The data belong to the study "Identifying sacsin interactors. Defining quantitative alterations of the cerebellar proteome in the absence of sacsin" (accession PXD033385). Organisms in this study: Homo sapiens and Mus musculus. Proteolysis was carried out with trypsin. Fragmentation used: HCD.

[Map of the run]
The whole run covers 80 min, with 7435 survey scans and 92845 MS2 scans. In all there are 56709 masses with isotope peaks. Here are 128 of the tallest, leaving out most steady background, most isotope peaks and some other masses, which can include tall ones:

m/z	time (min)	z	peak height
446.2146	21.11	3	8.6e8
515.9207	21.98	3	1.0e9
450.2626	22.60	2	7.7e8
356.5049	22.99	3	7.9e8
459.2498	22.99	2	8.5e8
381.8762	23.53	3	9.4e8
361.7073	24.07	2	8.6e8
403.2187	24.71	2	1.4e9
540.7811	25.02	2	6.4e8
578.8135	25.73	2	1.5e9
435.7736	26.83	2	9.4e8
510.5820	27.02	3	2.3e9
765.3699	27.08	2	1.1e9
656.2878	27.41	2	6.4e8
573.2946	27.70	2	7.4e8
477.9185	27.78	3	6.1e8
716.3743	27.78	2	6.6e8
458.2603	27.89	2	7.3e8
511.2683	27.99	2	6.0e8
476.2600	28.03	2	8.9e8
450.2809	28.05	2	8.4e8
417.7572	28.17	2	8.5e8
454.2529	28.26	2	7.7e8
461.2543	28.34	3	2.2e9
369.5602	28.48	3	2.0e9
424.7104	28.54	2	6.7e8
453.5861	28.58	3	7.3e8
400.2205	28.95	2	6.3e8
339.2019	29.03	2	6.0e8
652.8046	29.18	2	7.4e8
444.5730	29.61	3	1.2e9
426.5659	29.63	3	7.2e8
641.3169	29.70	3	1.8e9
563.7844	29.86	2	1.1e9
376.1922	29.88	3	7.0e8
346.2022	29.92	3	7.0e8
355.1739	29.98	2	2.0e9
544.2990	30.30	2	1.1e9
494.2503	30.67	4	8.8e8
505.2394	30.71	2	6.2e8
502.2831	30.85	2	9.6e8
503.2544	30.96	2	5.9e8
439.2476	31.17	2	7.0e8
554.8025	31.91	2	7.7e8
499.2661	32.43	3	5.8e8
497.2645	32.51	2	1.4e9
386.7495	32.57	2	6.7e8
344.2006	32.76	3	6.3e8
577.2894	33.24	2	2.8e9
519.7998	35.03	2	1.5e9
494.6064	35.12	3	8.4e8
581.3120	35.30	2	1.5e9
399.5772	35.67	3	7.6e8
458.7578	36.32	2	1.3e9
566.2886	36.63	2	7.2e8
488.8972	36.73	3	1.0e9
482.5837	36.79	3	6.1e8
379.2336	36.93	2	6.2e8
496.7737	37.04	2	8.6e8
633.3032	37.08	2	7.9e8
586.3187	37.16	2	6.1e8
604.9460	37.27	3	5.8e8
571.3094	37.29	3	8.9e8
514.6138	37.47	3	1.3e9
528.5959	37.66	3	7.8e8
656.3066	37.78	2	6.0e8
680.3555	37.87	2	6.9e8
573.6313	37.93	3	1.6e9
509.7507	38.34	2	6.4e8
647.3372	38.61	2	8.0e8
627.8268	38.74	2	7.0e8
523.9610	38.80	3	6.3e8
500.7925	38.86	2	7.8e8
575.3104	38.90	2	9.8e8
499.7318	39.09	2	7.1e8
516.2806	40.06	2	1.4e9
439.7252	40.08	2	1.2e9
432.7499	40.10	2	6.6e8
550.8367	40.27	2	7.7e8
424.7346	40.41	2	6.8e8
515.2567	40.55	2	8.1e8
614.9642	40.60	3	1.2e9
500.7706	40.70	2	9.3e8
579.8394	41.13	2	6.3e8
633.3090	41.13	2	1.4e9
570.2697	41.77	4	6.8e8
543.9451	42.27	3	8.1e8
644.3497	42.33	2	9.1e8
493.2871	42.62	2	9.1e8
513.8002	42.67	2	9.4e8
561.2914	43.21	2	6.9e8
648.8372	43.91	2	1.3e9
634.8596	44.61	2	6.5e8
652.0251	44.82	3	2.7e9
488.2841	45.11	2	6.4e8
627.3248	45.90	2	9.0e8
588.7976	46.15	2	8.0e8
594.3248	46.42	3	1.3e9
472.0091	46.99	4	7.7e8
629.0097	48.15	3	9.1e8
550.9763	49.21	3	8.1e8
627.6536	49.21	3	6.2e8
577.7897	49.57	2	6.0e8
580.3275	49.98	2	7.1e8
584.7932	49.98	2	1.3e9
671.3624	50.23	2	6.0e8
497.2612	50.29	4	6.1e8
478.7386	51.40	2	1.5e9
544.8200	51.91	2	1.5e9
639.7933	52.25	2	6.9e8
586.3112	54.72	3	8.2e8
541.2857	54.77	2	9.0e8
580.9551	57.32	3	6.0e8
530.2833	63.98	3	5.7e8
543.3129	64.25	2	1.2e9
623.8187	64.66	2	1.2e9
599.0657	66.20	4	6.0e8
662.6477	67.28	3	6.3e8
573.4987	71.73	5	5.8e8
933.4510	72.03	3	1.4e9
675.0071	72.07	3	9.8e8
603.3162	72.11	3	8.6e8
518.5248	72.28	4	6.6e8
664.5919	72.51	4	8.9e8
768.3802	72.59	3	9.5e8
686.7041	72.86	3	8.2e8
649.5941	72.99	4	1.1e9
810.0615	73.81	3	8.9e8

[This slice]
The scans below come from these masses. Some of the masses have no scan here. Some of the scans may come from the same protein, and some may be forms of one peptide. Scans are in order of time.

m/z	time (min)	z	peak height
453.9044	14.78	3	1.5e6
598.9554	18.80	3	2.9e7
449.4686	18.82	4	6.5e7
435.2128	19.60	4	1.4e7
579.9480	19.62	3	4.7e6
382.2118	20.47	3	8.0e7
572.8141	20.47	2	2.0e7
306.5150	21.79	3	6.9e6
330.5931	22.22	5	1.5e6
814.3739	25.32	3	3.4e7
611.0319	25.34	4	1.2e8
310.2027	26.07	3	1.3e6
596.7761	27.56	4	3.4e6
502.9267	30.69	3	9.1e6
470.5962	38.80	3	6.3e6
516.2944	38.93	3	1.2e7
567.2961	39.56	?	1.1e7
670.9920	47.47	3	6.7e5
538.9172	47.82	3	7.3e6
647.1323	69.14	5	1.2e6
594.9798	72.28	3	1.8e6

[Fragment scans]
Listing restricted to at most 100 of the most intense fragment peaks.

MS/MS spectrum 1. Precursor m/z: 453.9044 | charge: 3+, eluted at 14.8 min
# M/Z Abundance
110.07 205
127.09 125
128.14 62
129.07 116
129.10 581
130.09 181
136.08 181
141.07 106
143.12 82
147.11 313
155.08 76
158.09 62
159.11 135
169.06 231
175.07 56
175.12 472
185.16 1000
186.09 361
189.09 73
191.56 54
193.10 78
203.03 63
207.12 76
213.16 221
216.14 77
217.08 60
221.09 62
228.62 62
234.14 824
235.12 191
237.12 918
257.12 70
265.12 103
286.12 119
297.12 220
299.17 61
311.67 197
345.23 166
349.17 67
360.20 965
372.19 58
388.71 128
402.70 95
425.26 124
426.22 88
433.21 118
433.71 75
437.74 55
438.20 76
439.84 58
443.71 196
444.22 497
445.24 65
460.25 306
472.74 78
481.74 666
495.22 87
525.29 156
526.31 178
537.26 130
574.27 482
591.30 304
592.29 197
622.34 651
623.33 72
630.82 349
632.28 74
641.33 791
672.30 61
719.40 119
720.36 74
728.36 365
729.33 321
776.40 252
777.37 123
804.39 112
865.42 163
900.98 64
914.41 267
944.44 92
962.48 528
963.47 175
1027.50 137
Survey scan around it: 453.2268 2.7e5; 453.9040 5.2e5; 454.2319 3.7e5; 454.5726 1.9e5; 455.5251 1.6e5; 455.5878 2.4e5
Putative IDs:
- VLGQPHHELDSK - 99%
Annotation:
m/z 147.11: y1
m/z 234.14: y2
m/z 349.17: y3
m/z 591.30: y5
m/z 728.36: y6
m/z 865.42: y7
m/z 433.21: y7++
m/z 962.48: y8
m/z 481.74: y8++
m/z 574.27: y10++
m/z 630.82: y11++
m/z 213.16: b2
m/z 129.10: y1-H2O
m/z 130.09: y1-NH3
m/z 216.14: y2-H2O
m/z 472.74: y8-H2O++
m/z 185.16: a2
m/z 299.17: LGQ internal
m/z 495.22: HELD internal
m/z 729.33: PHHELD internal
m/z 110.07: Imm-H
Probable co-eluting peptide: MGPPVGGHR/2 at m/z 454.23, with y1 175.12, b3 286.12, y4 426.22, y5 525.29, y6 622.34, y7 719.40

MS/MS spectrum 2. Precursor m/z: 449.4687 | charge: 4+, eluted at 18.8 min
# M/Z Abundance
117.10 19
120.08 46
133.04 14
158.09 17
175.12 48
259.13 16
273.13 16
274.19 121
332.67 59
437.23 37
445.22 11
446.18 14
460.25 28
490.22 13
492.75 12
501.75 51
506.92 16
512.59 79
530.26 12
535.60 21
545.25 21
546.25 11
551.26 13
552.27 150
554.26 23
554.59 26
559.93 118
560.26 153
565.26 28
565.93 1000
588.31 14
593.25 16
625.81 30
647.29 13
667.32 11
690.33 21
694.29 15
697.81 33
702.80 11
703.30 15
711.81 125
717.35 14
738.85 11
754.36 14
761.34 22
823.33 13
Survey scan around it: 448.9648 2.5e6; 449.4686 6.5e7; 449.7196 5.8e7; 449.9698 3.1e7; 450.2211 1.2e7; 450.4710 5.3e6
Putative IDs:
- VC[Carbamidomethyl]REFTEREQGEVR - 99%
Annotation:
m/z 175.12: y1
m/z 274.19: y2
m/z 460.25: y4
m/z 588.31: y5
m/z 717.35: y6
m/z 437.23: y7++
m/z 501.75: y8++
m/z 552.27: y9++
m/z 625.81: y10++
m/z 690.33: y11++
m/z 512.59: y12+++
m/z 565.93: y13+++
m/z 545.25: b4
m/z 273.13: b4++
m/z 761.34: b12++
m/z 158.09: y1-NH3
m/z 492.75: y8-H2O++
m/z 446.18: C[Carbamidomethyl]RE internal
m/z 593.25: C[Carbamidomethyl]REF internal
m/z 120.08: Imm-F
m/z 133.04: Imm-C(cam)

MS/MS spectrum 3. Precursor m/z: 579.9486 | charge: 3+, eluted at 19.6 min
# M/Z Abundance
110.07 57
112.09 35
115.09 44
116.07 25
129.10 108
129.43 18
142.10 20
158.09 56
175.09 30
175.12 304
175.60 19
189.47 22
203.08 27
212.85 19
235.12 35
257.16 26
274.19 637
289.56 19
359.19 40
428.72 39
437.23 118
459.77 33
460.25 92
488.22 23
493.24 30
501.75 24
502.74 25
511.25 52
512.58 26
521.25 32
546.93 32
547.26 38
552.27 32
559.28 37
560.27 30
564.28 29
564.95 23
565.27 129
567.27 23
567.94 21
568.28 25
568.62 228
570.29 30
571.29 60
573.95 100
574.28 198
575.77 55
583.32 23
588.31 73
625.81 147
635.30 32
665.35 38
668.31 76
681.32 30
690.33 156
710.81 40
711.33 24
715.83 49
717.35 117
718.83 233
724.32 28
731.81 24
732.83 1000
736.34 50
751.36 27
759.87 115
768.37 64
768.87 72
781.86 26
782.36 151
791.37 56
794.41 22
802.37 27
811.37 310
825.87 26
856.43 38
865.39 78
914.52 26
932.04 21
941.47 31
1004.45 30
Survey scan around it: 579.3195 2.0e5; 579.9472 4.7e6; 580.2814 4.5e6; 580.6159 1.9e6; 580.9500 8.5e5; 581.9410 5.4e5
Against scan 2, this peptide measures about 57.02 Da lighter. Recurring here: scan 2's y4, y5, y6, y7++, y8++, y9++, y10++ and y11++. Shifted by that mass, divided by the ion's charge: that scan's b4 to 488.22, b12++ to 732.83.
Putative IDs:
- VCREFTEREQGEVR - 99%
Annotation:
m/z 175.12: y1
m/z 274.19: y2
m/z 460.25: y4
m/z 588.31: y5
m/z 717.35: y6
m/z 437.23: y7++
m/z 501.75: y8++
m/z 552.27: y9++
m/z 625.81: y10++
m/z 690.33: y11++
m/z 768.37: y12++
m/z 203.08: b2
m/z 359.19: b3
m/z 488.22: b4
m/z 635.30: b5
m/z 736.34: b6
m/z 865.39: b7
m/z 511.25: b8++
m/z 575.77: b9++
m/z 668.31: b11++
m/z 732.83: b12++
m/z 782.36: b13++
m/z 158.09: y1-NH3
m/z 257.16: y2-NH3
m/z 570.29: y5-H2O
m/z 571.29: y5-NH3
m/z 856.43: y7-NH3
m/z 428.72: y7-NH3++
m/z 493.24: y8-NH3++
m/z 681.32: y11-H2O++
m/z 759.87: y12-NH3++
m/z 811.37: y13-NH3++
m/z 1004.45: b8-NH3
m/z 502.74: b8-NH3++
m/z 724.32: b12-NH3++
m/z 175.09: a2
m/z 573.95: precursor-H2O+++
m/z 574.28: precursor-NH3+++
m/z 112.09: Imm-R-NH3
m/z 768.87: y12++ iso1

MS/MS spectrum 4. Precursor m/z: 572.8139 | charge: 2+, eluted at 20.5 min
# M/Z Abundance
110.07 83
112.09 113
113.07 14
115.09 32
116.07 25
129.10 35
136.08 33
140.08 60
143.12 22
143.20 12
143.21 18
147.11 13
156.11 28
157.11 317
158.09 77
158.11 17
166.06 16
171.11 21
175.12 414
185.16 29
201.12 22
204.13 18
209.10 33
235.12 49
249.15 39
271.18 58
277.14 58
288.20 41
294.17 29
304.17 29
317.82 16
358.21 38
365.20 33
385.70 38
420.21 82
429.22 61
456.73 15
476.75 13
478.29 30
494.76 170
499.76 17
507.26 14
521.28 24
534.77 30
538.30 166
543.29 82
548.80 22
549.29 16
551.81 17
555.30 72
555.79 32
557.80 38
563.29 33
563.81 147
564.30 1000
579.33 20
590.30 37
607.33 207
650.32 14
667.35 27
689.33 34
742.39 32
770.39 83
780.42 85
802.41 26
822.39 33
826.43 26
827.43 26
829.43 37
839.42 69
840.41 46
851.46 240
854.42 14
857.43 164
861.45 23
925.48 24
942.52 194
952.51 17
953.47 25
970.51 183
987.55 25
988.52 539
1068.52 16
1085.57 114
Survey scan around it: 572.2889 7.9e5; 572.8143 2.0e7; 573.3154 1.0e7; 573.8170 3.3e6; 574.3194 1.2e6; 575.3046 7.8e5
Putative IDs:
- RHALEYSLR - 99%
Annotation:
m/z 175.12: y1
m/z 288.20: y2
m/z 538.30: y4
m/z 667.35: y5
m/z 780.42: y6
m/z 851.46: y7
m/z 988.52: y8
m/z 494.76: y8++
m/z 294.17: b2
m/z 365.20: b3
m/z 478.29: b4
m/z 607.33: b5
m/z 304.17: b5++
m/z 770.39: b6
m/z 385.70: b6++
m/z 857.43: b7
m/z 429.22: b7++
m/z 970.51: b8
m/z 157.11: y1-H2O
m/z 158.09: y1-NH3
m/z 271.18: y2-NH3
m/z 358.21: y3-NH3
m/z 521.28: y4-NH3
m/z 277.14: b2-NH3
m/z 590.30: b5-NH3
m/z 839.42: b7-H2O
m/z 840.41: b7-NH3
m/z 420.21: b7-H2O++
m/z 953.47: b8-NH3
m/z 476.75: b8-H2O++
m/z 829.43: a7
m/z 942.52: a8
m/z 563.81: precursor-H2O++
m/z 564.30: precursor-NH3++
m/z 201.12: SL internal
m/z 209.10: HA internal
m/z 110.07: Imm-H
m/z 112.09: Imm-R-NH3
m/z 136.08: Imm-Y

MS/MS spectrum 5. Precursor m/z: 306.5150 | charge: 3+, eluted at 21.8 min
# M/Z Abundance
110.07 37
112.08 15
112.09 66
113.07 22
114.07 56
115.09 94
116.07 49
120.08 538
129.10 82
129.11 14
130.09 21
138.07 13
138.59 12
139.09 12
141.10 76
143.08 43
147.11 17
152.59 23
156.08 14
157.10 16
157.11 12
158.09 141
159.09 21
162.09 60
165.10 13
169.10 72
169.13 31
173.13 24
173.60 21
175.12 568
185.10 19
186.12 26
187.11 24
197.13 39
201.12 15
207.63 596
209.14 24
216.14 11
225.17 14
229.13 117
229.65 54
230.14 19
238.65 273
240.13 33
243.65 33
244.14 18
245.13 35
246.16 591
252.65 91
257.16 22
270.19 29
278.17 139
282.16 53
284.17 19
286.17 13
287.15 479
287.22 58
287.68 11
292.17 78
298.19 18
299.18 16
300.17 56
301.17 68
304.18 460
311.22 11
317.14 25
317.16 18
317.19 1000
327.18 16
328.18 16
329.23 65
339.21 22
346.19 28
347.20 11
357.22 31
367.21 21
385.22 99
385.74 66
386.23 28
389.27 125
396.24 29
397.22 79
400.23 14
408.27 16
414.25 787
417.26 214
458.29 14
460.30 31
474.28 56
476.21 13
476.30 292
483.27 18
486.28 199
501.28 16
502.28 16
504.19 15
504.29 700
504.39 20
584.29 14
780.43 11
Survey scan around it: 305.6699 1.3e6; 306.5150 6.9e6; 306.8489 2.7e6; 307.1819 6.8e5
Putative IDs:
- FRLSPAAR - 99%
Annotation:
m/z 175.12: y1
m/z 246.16: y2
m/z 317.19: y3
m/z 414.25: y4
m/z 207.63: y4++
m/z 501.28: y5
m/z 385.74: y7++
m/z 304.18: b2
m/z 152.59: b2++
m/z 417.26: b3
m/z 209.14: b3++
m/z 504.29: b4
m/z 252.65: b4++
m/z 301.17: b5++
m/z 157.11: y1-H2O
m/z 158.09: y1-NH3
m/z 229.13: y2-NH3
m/z 299.18: y3-H2O
m/z 300.17: y3-NH3
m/z 396.24: y4-H2O
m/z 397.22: y4-NH3
m/z 483.27: y5-H2O
m/z 286.17: b2-H2O
m/z 287.15: b2-NH3
m/z 400.23: b3-NH3
m/z 486.28: b4-H2O
m/z 243.65: b4-H2O++
m/z 292.17: b5-H2O++
m/z 328.18: b6-NH3++
m/z 389.27: a3
m/z 476.30: a4
m/z 115.09: AA-CO internal
m/z 141.10: PA-CO internal
m/z 143.08: AA internal
m/z 169.10: PA internal
m/z 240.13: PAA internal
m/z 270.19: RL internal
m/z 339.21: RLS-H2O internal
m/z 357.22: RLS internal
m/z 112.09: Imm-R-NH3
m/z 120.08: Imm-F
m/z 129.11: Imm-R

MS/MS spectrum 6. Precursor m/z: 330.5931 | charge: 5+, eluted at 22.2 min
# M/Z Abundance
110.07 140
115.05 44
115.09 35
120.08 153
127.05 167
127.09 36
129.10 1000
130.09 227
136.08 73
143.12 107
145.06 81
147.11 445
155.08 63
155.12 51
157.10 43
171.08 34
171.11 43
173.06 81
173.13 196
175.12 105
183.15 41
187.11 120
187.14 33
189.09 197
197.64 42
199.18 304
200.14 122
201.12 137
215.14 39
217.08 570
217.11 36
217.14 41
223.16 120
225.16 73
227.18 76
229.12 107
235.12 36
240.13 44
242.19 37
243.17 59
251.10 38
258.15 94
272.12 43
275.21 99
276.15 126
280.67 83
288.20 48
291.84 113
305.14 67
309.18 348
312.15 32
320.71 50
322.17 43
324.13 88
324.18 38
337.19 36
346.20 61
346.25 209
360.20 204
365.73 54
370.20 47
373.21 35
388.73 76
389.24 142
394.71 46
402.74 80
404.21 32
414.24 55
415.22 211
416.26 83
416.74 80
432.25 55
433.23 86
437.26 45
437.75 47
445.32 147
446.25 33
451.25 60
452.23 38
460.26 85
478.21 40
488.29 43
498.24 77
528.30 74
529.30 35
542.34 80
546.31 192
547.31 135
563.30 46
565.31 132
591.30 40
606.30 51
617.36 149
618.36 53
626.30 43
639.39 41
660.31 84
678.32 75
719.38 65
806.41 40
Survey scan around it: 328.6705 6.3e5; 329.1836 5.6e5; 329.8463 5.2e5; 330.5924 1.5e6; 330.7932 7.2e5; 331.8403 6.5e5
Putative IDs:
- IKGEHPGLSIGDVAKK - 99%
Annotation:
m/z 147.11: y1
m/z 275.21: y2
m/z 346.25: y3
m/z 445.32: y4
m/z 223.16: y4++
m/z 280.67: y5++
m/z 617.36: y6
m/z 309.18: y6++
m/z 365.73: y7++
m/z 242.19: b2
m/z 565.31: b5
m/z 719.38: b7
m/z 360.20: b7++
m/z 416.74: b8++
m/z 460.26: b9++
m/z 129.10: y1-H2O
m/z 130.09: y1-NH3
m/z 225.16: b2-NH3
m/z 547.31: b5-H2O
m/z 451.25: b9-H2O++
m/z 240.13: GLS-H2O internal
m/z 258.15: GLS internal
m/z 272.12: GDV internal
m/z 324.13: GEH internal
m/z 110.07: Imm-H

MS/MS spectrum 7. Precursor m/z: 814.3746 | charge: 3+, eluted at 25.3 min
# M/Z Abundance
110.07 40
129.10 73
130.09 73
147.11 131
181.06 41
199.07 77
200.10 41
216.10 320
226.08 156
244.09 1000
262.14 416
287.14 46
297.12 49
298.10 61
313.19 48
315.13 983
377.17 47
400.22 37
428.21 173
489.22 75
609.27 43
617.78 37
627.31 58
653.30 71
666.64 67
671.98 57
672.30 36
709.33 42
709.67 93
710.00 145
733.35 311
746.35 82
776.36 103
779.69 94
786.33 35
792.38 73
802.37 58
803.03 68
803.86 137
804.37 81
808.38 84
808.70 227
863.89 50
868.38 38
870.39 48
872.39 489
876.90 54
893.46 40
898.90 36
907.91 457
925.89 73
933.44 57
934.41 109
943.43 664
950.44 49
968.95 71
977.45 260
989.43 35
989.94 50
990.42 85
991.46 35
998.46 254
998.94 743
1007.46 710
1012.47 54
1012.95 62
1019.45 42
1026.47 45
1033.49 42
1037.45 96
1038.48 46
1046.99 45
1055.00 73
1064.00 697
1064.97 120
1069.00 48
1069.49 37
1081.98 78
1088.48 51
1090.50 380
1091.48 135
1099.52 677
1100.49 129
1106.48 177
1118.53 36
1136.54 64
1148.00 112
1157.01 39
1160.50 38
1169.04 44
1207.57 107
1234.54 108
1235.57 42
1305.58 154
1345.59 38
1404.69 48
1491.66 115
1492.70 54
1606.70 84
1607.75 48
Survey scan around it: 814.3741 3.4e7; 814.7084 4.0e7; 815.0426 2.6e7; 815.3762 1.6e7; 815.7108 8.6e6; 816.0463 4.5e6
Putative IDs:
- NEAIQAAHDSVAQEGQC[Carbamidomethyl]RVDDK - 99%
Annotation:
m/z 147.11: y1
m/z 262.14: y2
m/z 377.17: y3
m/z 792.38: y6
m/z 977.45: y8
m/z 489.22: y8++
m/z 1106.48: y9
m/z 1234.54: y10
m/z 617.78: y10++
m/z 1305.58: y11
m/z 653.30: y11++
m/z 1491.66: y13
m/z 746.35: y13++
m/z 1606.70: y14
m/z 803.86: y14++
m/z 872.39: y15++
m/z 907.91: y16++
m/z 943.43: y17++
m/z 1007.46: y18++
m/z 1064.00: y19++
m/z 709.67: y19+++
m/z 1099.52: y20++
m/z 733.35: y20+++
m/z 776.36: y21+++
m/z 244.09: b2
m/z 315.13: b3
m/z 428.21: b4
m/z 627.31: b6
m/z 950.44: b9
m/z 1037.45: b10
m/z 1136.54: b11
m/z 1207.57: b12
m/z 1090.50: b20++
m/z 1148.00: b21++
m/z 129.10: y1-H2O
m/z 130.09: y1-NH3
m/z 1088.48: y9-H2O
m/z 609.27: y10-NH3++
m/z 863.89: y15-NH3++
m/z 898.90: y16-H2O++
m/z 934.41: y17-H2O++
m/z 998.46: y18-H2O++
m/z 998.94: y18-NH3++
m/z 1055.00: y19-H2O++
m/z 226.08: b2-H2O
m/z 297.12: b3-H2O
m/z 298.10: b3-NH3
m/z 1019.45: b10-H2O
m/z 1118.53: b11-H2O
m/z 1081.98: b20-NH3++
m/z 216.10: a2
m/z 287.14: a3
m/z 808.38: precursor-H2O+++
m/z 808.70: precursor-NH3+++
m/z 200.10: QA internal
m/z 313.19: AIQ internal
m/z 110.07: Imm-H
m/z 710.00: y19+++ iso1

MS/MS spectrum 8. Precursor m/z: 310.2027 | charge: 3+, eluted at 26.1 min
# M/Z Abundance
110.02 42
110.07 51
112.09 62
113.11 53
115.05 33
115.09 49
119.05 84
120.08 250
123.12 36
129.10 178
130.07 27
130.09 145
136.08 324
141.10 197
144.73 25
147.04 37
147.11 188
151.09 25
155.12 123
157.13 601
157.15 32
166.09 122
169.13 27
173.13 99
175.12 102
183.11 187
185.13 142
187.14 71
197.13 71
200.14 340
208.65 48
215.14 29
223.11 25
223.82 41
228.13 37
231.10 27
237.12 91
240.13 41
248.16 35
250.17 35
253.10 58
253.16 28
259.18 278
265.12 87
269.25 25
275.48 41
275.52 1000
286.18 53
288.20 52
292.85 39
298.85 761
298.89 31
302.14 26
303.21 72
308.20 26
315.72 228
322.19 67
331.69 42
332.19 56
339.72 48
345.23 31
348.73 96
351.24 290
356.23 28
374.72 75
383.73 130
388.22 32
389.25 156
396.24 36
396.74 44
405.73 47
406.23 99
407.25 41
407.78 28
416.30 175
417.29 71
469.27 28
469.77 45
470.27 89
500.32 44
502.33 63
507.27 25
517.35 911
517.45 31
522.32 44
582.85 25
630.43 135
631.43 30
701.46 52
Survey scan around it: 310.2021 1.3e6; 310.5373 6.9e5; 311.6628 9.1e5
Putative IDs:
- NLAITLRK - 99%
Annotation:
m/z 147.11: y1
m/z 303.21: y2
m/z 416.30: y3
m/z 208.65: y3++
m/z 517.35: y4
m/z 259.18: y4++
m/z 630.43: y5
m/z 315.72: y5++
m/z 701.46: y6
m/z 351.24: y6++
m/z 407.78: y7++
m/z 228.13: b2
m/z 129.10: y1-H2O
m/z 130.09: y1-NH3
m/z 286.18: y2-NH3
m/z 500.32: y4-NH3
m/z 250.17: y4-H2O++
m/z 200.14: a2
m/z 112.09: Imm-R-NH3

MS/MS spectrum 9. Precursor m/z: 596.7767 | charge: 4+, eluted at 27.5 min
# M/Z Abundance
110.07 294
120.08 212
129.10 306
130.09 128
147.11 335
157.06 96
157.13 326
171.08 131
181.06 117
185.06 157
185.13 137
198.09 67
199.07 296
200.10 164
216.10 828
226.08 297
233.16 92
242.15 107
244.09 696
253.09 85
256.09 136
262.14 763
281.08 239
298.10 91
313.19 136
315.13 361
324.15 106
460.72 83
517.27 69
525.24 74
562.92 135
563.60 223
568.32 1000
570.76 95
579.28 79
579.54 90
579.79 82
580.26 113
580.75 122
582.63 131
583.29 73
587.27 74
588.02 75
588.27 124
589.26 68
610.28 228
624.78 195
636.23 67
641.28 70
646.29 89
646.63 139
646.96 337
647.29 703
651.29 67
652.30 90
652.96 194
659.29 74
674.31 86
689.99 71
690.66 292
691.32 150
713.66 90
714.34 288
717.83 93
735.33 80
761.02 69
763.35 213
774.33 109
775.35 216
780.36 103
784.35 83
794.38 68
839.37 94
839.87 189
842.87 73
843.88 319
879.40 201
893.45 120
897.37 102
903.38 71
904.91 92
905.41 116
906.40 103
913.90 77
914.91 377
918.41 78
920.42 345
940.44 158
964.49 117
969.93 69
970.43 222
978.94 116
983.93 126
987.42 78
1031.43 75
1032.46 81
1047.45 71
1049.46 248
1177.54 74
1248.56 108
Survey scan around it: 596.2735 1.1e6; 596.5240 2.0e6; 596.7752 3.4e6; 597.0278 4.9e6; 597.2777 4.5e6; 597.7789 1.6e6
Compared with scan 7, the neutral mass is about 57.02 Da lighter. The peaks in common include scan 7's b2, b3, y1 and y2. Moved by the same mass, divided by the ion's charge: scan 7's y8 to 920.42, y8++ to 460.72, y9 to 1049.46, y10 to 1177.54, y10++ to 589.26.
Putative IDs:
- NEAIQAAHDSVAQEGQCRVDDK - 99%
Annotation:
m/z 147.11: y1
m/z 262.14: y2
m/z 735.33: y6
m/z 920.42: y8
m/z 460.72: y8++
m/z 1049.46: y9
m/z 525.24: y9++
m/z 1177.54: y10
m/z 589.26: y10++
m/z 1248.56: y11
m/z 624.78: y11++
m/z 674.31: y12++
m/z 717.83: y13++
m/z 775.35: y14++
m/z 843.88: y15++
m/z 562.92: y15+++
m/z 879.40: y16++
m/z 914.91: y17++
m/z 610.28: y17+++
m/z 978.94: y18++
m/z 652.96: y18+++
m/z 690.66: y19+++
m/z 714.34: y20+++
m/z 244.09: b2
m/z 315.13: b3
m/z 129.10: y1-H2O
m/z 130.09: y1-NH3
m/z 903.38: y8-NH3
m/z 580.26: y10-H2O++
m/z 580.75: y10-NH3++
m/z 906.40: y17-NH3++
m/z 969.93: y18-H2O++
m/z 970.43: y18-NH3++
m/z 226.08: b2-H2O
m/z 298.10: b3-NH3
m/z 216.10: a2
m/z 157.13: AI-CO internal
m/z 185.13: AI internal
m/z 200.10: QA internal
m/z 242.15: IQ internal
m/z 313.19: AIQ internal
m/z 110.07: Imm-H

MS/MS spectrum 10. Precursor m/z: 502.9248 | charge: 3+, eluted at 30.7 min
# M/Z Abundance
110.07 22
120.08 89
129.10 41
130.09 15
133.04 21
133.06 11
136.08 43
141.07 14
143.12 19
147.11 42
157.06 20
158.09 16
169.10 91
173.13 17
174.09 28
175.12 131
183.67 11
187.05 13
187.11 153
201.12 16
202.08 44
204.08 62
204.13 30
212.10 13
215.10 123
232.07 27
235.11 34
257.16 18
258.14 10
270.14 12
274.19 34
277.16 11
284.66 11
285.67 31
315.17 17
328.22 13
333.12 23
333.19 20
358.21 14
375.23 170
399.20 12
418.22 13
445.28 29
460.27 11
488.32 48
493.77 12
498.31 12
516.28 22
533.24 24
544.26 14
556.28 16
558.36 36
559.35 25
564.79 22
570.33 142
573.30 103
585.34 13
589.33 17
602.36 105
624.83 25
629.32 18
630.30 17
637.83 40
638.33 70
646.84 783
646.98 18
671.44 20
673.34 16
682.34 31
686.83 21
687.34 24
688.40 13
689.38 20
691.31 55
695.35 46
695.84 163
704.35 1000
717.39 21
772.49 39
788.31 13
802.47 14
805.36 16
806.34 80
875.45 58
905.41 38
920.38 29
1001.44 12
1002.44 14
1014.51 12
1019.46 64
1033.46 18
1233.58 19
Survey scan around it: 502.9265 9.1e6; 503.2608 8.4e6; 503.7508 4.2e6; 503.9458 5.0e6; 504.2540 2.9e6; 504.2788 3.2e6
Putative IDs:
- VDFNRGTDNITVR - 99%
Annotation:
m/z 175.12: y1
m/z 274.19: y2
m/z 375.23: y3
m/z 488.32: y4
m/z 602.36: y5
m/z 717.39: y6
m/z 875.45: y8
m/z 516.28: y9++
m/z 573.30: y10++
m/z 646.84: y11++
m/z 704.35: y12++
m/z 215.10: b2
m/z 905.41: b8
m/z 1019.46: b9
m/z 1233.58: b11
m/z 158.09: y1-NH3
m/z 257.16: y2-NH3
m/z 358.21: y3-NH3
m/z 564.79: y10-NH3++
m/z 637.83: y11-H2O++
m/z 638.33: y11-NH3++
m/z 695.35: y12-H2O++
m/z 695.84: y12-NH3++
m/z 1001.44: b9-H2O
m/z 187.11: a2
m/z 173.13: TV-CO internal
m/z 201.12: TV internal
m/z 418.22: FNR internal
m/z 533.24: DFNR internal
m/z 120.08: Imm-F
m/z 1002.44: b9-H2O iso1

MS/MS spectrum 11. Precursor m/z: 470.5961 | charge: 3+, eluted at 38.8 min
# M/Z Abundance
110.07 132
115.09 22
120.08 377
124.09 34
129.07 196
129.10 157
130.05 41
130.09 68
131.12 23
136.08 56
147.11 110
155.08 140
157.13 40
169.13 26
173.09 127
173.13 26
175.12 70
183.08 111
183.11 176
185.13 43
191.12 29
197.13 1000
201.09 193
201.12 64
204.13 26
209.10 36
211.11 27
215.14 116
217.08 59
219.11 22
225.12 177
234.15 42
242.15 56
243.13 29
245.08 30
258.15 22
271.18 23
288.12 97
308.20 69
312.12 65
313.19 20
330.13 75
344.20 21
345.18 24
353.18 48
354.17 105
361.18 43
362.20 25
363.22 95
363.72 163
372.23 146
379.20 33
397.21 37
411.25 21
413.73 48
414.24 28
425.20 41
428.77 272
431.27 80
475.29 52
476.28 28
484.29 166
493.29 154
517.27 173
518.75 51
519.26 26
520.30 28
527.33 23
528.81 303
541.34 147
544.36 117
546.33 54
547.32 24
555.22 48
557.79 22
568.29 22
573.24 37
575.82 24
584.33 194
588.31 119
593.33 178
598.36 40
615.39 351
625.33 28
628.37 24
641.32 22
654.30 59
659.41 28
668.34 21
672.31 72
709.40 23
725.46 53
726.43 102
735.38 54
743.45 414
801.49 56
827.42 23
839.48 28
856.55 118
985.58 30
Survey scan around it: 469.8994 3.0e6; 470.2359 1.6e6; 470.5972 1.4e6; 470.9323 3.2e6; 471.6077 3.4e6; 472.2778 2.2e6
Putative IDs:
- EIE[Dehydrated]AEIQALRQK - 80%
- E[Dehydrated]IEAEIQALRQK - 5%
Positional isomers that this scan does not fully resolve.
Annotation (best match):
m/z 147.11: y1
m/z 431.27: y3
m/z 544.36: y4
m/z 615.39: y5
m/z 308.20: y5++
m/z 743.45: y6
m/z 372.23: y6++
m/z 856.55: y7
m/z 428.77: y7++
m/z 985.58: y8
m/z 493.29: y8++
m/z 528.81: y9++
m/z 584.33: y10++
m/z 243.13: b2
m/z 354.17: b3
m/z 425.20: b4
m/z 129.10: y1-H2O
m/z 130.09: y1-NH3
m/z 258.15: y2-NH3
m/z 527.33: y4-NH3
m/z 598.36: y5-NH3
m/z 726.43: y6-NH3
m/z 363.72: y6-NH3++
m/z 484.29: y8-H2O++
m/z 520.30: y9-NH3++
m/z 575.82: y10-NH3++
m/z 225.12: b2-H2O
m/z 215.14: a2
m/z 397.21: a4
m/z 312.12: E[Dehydrated]AE internal
m/z 313.19: IQA internal

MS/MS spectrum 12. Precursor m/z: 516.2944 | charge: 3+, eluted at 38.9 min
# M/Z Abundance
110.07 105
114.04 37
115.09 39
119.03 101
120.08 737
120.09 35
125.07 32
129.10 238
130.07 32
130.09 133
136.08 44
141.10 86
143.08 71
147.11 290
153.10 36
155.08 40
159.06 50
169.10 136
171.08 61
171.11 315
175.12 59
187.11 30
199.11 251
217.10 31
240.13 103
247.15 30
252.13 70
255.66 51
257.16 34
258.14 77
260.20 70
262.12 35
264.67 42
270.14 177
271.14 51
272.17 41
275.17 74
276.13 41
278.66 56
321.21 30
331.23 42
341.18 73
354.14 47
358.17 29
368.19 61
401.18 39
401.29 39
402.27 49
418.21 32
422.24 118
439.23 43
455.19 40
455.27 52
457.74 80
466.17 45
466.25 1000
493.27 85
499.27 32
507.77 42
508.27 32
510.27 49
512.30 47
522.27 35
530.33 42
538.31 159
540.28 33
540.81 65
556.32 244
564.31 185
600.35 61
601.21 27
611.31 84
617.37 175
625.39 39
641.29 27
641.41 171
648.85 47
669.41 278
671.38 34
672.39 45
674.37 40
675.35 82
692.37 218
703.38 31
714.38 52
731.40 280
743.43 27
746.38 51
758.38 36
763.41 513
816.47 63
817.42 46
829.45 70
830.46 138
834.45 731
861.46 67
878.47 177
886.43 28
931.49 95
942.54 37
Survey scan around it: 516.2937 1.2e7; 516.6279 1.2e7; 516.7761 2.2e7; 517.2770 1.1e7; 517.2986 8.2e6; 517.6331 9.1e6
Putative IDs:
- GRQLTIFNSQAAIK - 99%
Annotation:
m/z 147.11: y1
m/z 260.20: y2
m/z 331.23: y3
m/z 402.27: y4
m/z 530.33: y5
m/z 617.37: y6
m/z 731.40: y7
m/z 878.47: y8
m/z 455.27: b4
m/z 556.32: b5
m/z 278.66: b5++
m/z 669.41: b6
m/z 816.47: b7
m/z 129.10: y1-H2O
m/z 130.09: y1-NH3
m/z 714.38: y7-NH3
m/z 861.46: y8-NH3
m/z 538.31: b5-H2O
m/z 692.37: b13-NH3++
m/z 641.41: a6
m/z 271.14: QAA internal
m/z 358.17: SQAA internal
m/z 401.18: NSQA internal
m/z 120.08: Imm-F

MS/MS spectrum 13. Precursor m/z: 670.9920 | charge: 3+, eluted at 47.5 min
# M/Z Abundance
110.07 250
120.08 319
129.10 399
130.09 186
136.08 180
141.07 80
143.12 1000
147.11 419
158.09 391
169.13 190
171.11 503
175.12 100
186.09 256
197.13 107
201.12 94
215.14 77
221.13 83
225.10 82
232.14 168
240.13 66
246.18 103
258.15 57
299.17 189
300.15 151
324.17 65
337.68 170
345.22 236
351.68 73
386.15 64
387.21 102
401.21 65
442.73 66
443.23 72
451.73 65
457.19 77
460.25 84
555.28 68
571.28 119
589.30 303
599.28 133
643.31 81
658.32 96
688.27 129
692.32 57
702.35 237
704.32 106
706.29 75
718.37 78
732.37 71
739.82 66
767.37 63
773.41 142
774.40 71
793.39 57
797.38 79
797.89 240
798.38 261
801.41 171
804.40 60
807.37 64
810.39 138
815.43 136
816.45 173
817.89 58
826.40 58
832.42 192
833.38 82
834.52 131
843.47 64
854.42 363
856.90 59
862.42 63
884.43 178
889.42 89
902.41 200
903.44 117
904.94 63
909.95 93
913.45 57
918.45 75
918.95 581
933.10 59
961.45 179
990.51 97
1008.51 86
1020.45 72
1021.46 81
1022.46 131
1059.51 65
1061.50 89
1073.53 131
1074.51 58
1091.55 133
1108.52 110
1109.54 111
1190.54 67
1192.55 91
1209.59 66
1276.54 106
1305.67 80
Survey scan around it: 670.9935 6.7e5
Putative IDs:
- HRGFGFVTFENEDVVEK via the M+1 peak - 80%
- something unlisted - 20%
Annotation:
m/z 147.11: y1
m/z 718.37: y6
m/z 961.45: y8
m/z 1108.52: y9
m/z 555.28: b5
m/z 702.35: b6
m/z 351.68: b6++
m/z 801.41: b7
m/z 401.21: b7++
m/z 129.10: y1-H2O
m/z 130.09: y1-NH3
m/z 258.15: y2-H2O
m/z 1192.55: y10-NH3
m/z 442.73: b8-H2O++
m/z 443.23: b8-NH3++
m/z 110.07: Imm-H
m/z 120.08: Imm-F

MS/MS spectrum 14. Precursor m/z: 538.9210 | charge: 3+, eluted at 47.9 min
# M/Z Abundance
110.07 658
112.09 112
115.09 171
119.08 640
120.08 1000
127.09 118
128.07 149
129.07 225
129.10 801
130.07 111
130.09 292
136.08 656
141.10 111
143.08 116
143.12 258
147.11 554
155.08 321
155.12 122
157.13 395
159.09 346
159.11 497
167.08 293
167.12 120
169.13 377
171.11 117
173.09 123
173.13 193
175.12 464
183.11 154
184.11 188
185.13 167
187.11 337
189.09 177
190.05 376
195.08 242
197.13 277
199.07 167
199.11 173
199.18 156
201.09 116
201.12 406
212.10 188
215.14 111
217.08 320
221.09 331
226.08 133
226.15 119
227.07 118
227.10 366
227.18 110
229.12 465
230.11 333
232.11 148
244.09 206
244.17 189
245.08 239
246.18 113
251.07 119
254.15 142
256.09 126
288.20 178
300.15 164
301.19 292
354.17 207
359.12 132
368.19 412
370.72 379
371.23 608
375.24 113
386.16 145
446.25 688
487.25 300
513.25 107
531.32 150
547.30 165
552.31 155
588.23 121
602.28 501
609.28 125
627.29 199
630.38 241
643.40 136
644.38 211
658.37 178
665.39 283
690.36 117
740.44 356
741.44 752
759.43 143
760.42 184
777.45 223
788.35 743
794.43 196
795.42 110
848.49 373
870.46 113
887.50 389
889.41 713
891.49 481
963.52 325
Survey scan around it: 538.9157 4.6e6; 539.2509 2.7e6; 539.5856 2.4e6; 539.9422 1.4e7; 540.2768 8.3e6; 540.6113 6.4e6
Putative IDs:
- QMPGVNVTWDGEGPK - 99%
Annotation:
m/z 147.11: y1
m/z 244.17: y2
m/z 301.19: y3
m/z 487.25: y5
m/z 602.28: y6
m/z 788.35: y7
m/z 889.41: y8
m/z 513.25: b5
m/z 627.29: b6
m/z 129.10: y1-H2O
m/z 130.09: y1-NH3
m/z 226.15: y2-H2O
m/z 386.16: y7-NH3++
m/z 609.28: b6-H2O
m/z 232.11: a2
m/z 159.09: Imm-W

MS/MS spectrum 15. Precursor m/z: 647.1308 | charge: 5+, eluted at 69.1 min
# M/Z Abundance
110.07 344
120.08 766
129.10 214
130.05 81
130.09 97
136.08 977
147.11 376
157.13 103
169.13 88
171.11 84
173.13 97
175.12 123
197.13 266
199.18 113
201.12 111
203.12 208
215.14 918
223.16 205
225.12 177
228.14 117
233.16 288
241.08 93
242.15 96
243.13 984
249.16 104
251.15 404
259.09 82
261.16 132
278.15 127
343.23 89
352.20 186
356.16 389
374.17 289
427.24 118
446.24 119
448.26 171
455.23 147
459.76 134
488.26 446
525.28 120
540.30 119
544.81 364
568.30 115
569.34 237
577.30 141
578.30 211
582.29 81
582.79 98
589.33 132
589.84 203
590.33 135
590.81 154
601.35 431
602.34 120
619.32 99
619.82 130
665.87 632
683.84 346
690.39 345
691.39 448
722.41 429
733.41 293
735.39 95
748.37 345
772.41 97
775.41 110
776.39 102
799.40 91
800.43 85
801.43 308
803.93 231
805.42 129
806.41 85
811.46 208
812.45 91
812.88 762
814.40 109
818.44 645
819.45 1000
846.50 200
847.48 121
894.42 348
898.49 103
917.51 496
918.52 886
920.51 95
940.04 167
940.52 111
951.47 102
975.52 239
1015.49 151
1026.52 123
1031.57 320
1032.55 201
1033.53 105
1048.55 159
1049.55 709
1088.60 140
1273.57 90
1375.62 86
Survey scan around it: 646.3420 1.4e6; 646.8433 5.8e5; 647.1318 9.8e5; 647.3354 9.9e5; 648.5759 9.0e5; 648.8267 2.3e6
Putative IDs:
- HLTPLGREFEGEEEYLEILGITREQSGK via the M+1 peak - 99%
Annotation:
m/z 147.11: y1
m/z 805.42: y7
m/z 918.52: y8
m/z 459.76: y8++
m/z 975.52: y9
m/z 488.26: y9++
m/z 1088.60: y10
m/z 544.81: y10++
m/z 601.35: y11++
m/z 665.87: y12++
m/z 722.41: y13++
m/z 803.93: y14++
m/z 776.39: y20+++
m/z 251.15: b2
m/z 352.20: b3
m/z 590.81: b10++
m/z 619.32: b11++
m/z 683.84: b12++
m/z 748.37: b13++
m/z 812.88: b14++
m/z 894.42: b15++
m/z 1015.49: b17++
m/z 129.10: y1-H2O
m/z 130.09: y1-NH3
m/z 582.29: b10-NH3++
m/z 223.16: a2
m/z 110.07: Imm-H
m/z 120.08: Imm-F
m/z 136.08: Imm-Y
m/z 582.79: b10-NH3++ iso1
m/z 619.82: b11++ iso1

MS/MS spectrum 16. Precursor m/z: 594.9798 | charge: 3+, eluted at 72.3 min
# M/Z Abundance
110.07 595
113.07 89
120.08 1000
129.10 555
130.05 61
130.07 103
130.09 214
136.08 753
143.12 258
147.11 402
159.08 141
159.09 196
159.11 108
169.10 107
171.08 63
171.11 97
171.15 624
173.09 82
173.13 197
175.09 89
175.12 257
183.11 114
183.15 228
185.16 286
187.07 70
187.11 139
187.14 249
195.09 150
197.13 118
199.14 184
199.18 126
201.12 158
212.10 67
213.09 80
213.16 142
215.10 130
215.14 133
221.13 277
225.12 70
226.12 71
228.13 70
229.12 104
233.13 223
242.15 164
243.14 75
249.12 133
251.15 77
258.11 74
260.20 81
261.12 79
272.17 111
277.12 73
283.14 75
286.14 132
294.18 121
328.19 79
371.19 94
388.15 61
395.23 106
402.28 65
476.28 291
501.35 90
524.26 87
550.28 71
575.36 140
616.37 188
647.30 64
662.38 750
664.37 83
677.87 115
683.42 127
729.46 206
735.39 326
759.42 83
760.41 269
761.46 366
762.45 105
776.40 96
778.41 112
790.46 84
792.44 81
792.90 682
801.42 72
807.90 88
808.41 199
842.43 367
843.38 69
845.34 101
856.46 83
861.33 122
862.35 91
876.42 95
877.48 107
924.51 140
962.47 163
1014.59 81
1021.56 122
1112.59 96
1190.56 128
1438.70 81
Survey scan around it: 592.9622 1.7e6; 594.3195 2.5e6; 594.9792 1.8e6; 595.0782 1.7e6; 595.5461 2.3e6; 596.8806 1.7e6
Putative IDs:
- VVDDELATRFLETFK - 99%
Annotation:
m/z 147.11: y1
m/z 294.18: y2
m/z 395.23: y3
m/z 1112.59: y9
m/z 677.87: y11++
m/z 735.39: y12++
m/z 792.90: y13++
m/z 842.43: y14++
m/z 199.14: b2
m/z 129.10: y1-H2O
m/z 130.09: y1-NH3
m/z 171.15: a2
m/z 120.08: Imm-F

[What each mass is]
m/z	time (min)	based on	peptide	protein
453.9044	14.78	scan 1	VLGQPHHELDSK	Msi2
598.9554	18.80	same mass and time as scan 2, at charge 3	VC[Carbamidomethyl]REFTEREQGEVR	Uchl1
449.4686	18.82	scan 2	VC[Carbamidomethyl]REFTEREQGEVR	Uchl1
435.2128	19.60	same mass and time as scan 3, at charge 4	VCREFTEREQGEVR	Uchl1
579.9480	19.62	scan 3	VCREFTEREQGEVR	Uchl1
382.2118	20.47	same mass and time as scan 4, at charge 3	RHALEYSLR	Lsamp
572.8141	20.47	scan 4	RHALEYSLR	Lsamp
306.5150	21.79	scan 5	FRLSPAAR	Pdhx
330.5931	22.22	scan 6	IKGEHPGLSIGDVAKK	Hmgb1 (or a close relative)
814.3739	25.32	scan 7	NEAIQAAHDSVAQEGQC[Carbamidomethyl]RVDDK	Uchl1
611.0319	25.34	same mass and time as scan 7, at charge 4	NEAIQAAHDSVAQEGQC[Carbamidomethyl]RVDDK	Uchl1
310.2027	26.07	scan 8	NLAITLRK	Fmnl1 (or a close relative)
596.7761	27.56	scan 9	NEAIQAAHDSVAQEGQCRVDDK	Uchl1
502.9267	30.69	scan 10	VDFNRGTDNITVR	Lsamp
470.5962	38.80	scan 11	EIE[Dehydrated]AEIQALRQK (site uncertain)	Nefm
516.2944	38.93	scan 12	GRQLTIFNSQAAIK	Nrxn2
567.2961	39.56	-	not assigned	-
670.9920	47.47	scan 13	HRGFGFVTFENEDVVEK via the M+1 peak (uncertain)	Msi2, if the peptide is right
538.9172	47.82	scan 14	QMPGVNVTWDGEGPK	Pdhx
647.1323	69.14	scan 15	HLTPLGREFEGEEEYLEILGITREQSGK via the M+1 peak	Lsamp
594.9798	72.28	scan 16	VVDDELATRFLETFK	Pdhx

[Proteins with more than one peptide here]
- Scans 2, 3, 7 and 9: 2 peptides of Ubiquitin carboxyl-terminal hydrolase isozyme L1 (Uchl1, Q9R0P9). These scans cover residues 136-157 and 200-213 of its 223 residues.
- Scans 4, 10 and 15: 3 peptides of Limbic system-associated membrane protein (Lsamp, Q8BLK3). These scans cover residues 32-44, 89-97 and 167-194 of its 341 residues.
- Scans 5, 14 and 16: 3 peptides of Pyruvate dehydrogenase protein X component, mitochondrial (Pdhx, Q8BKZ9). These scans cover residues 182-189, 342-356 and 477-491 of its 501 residues.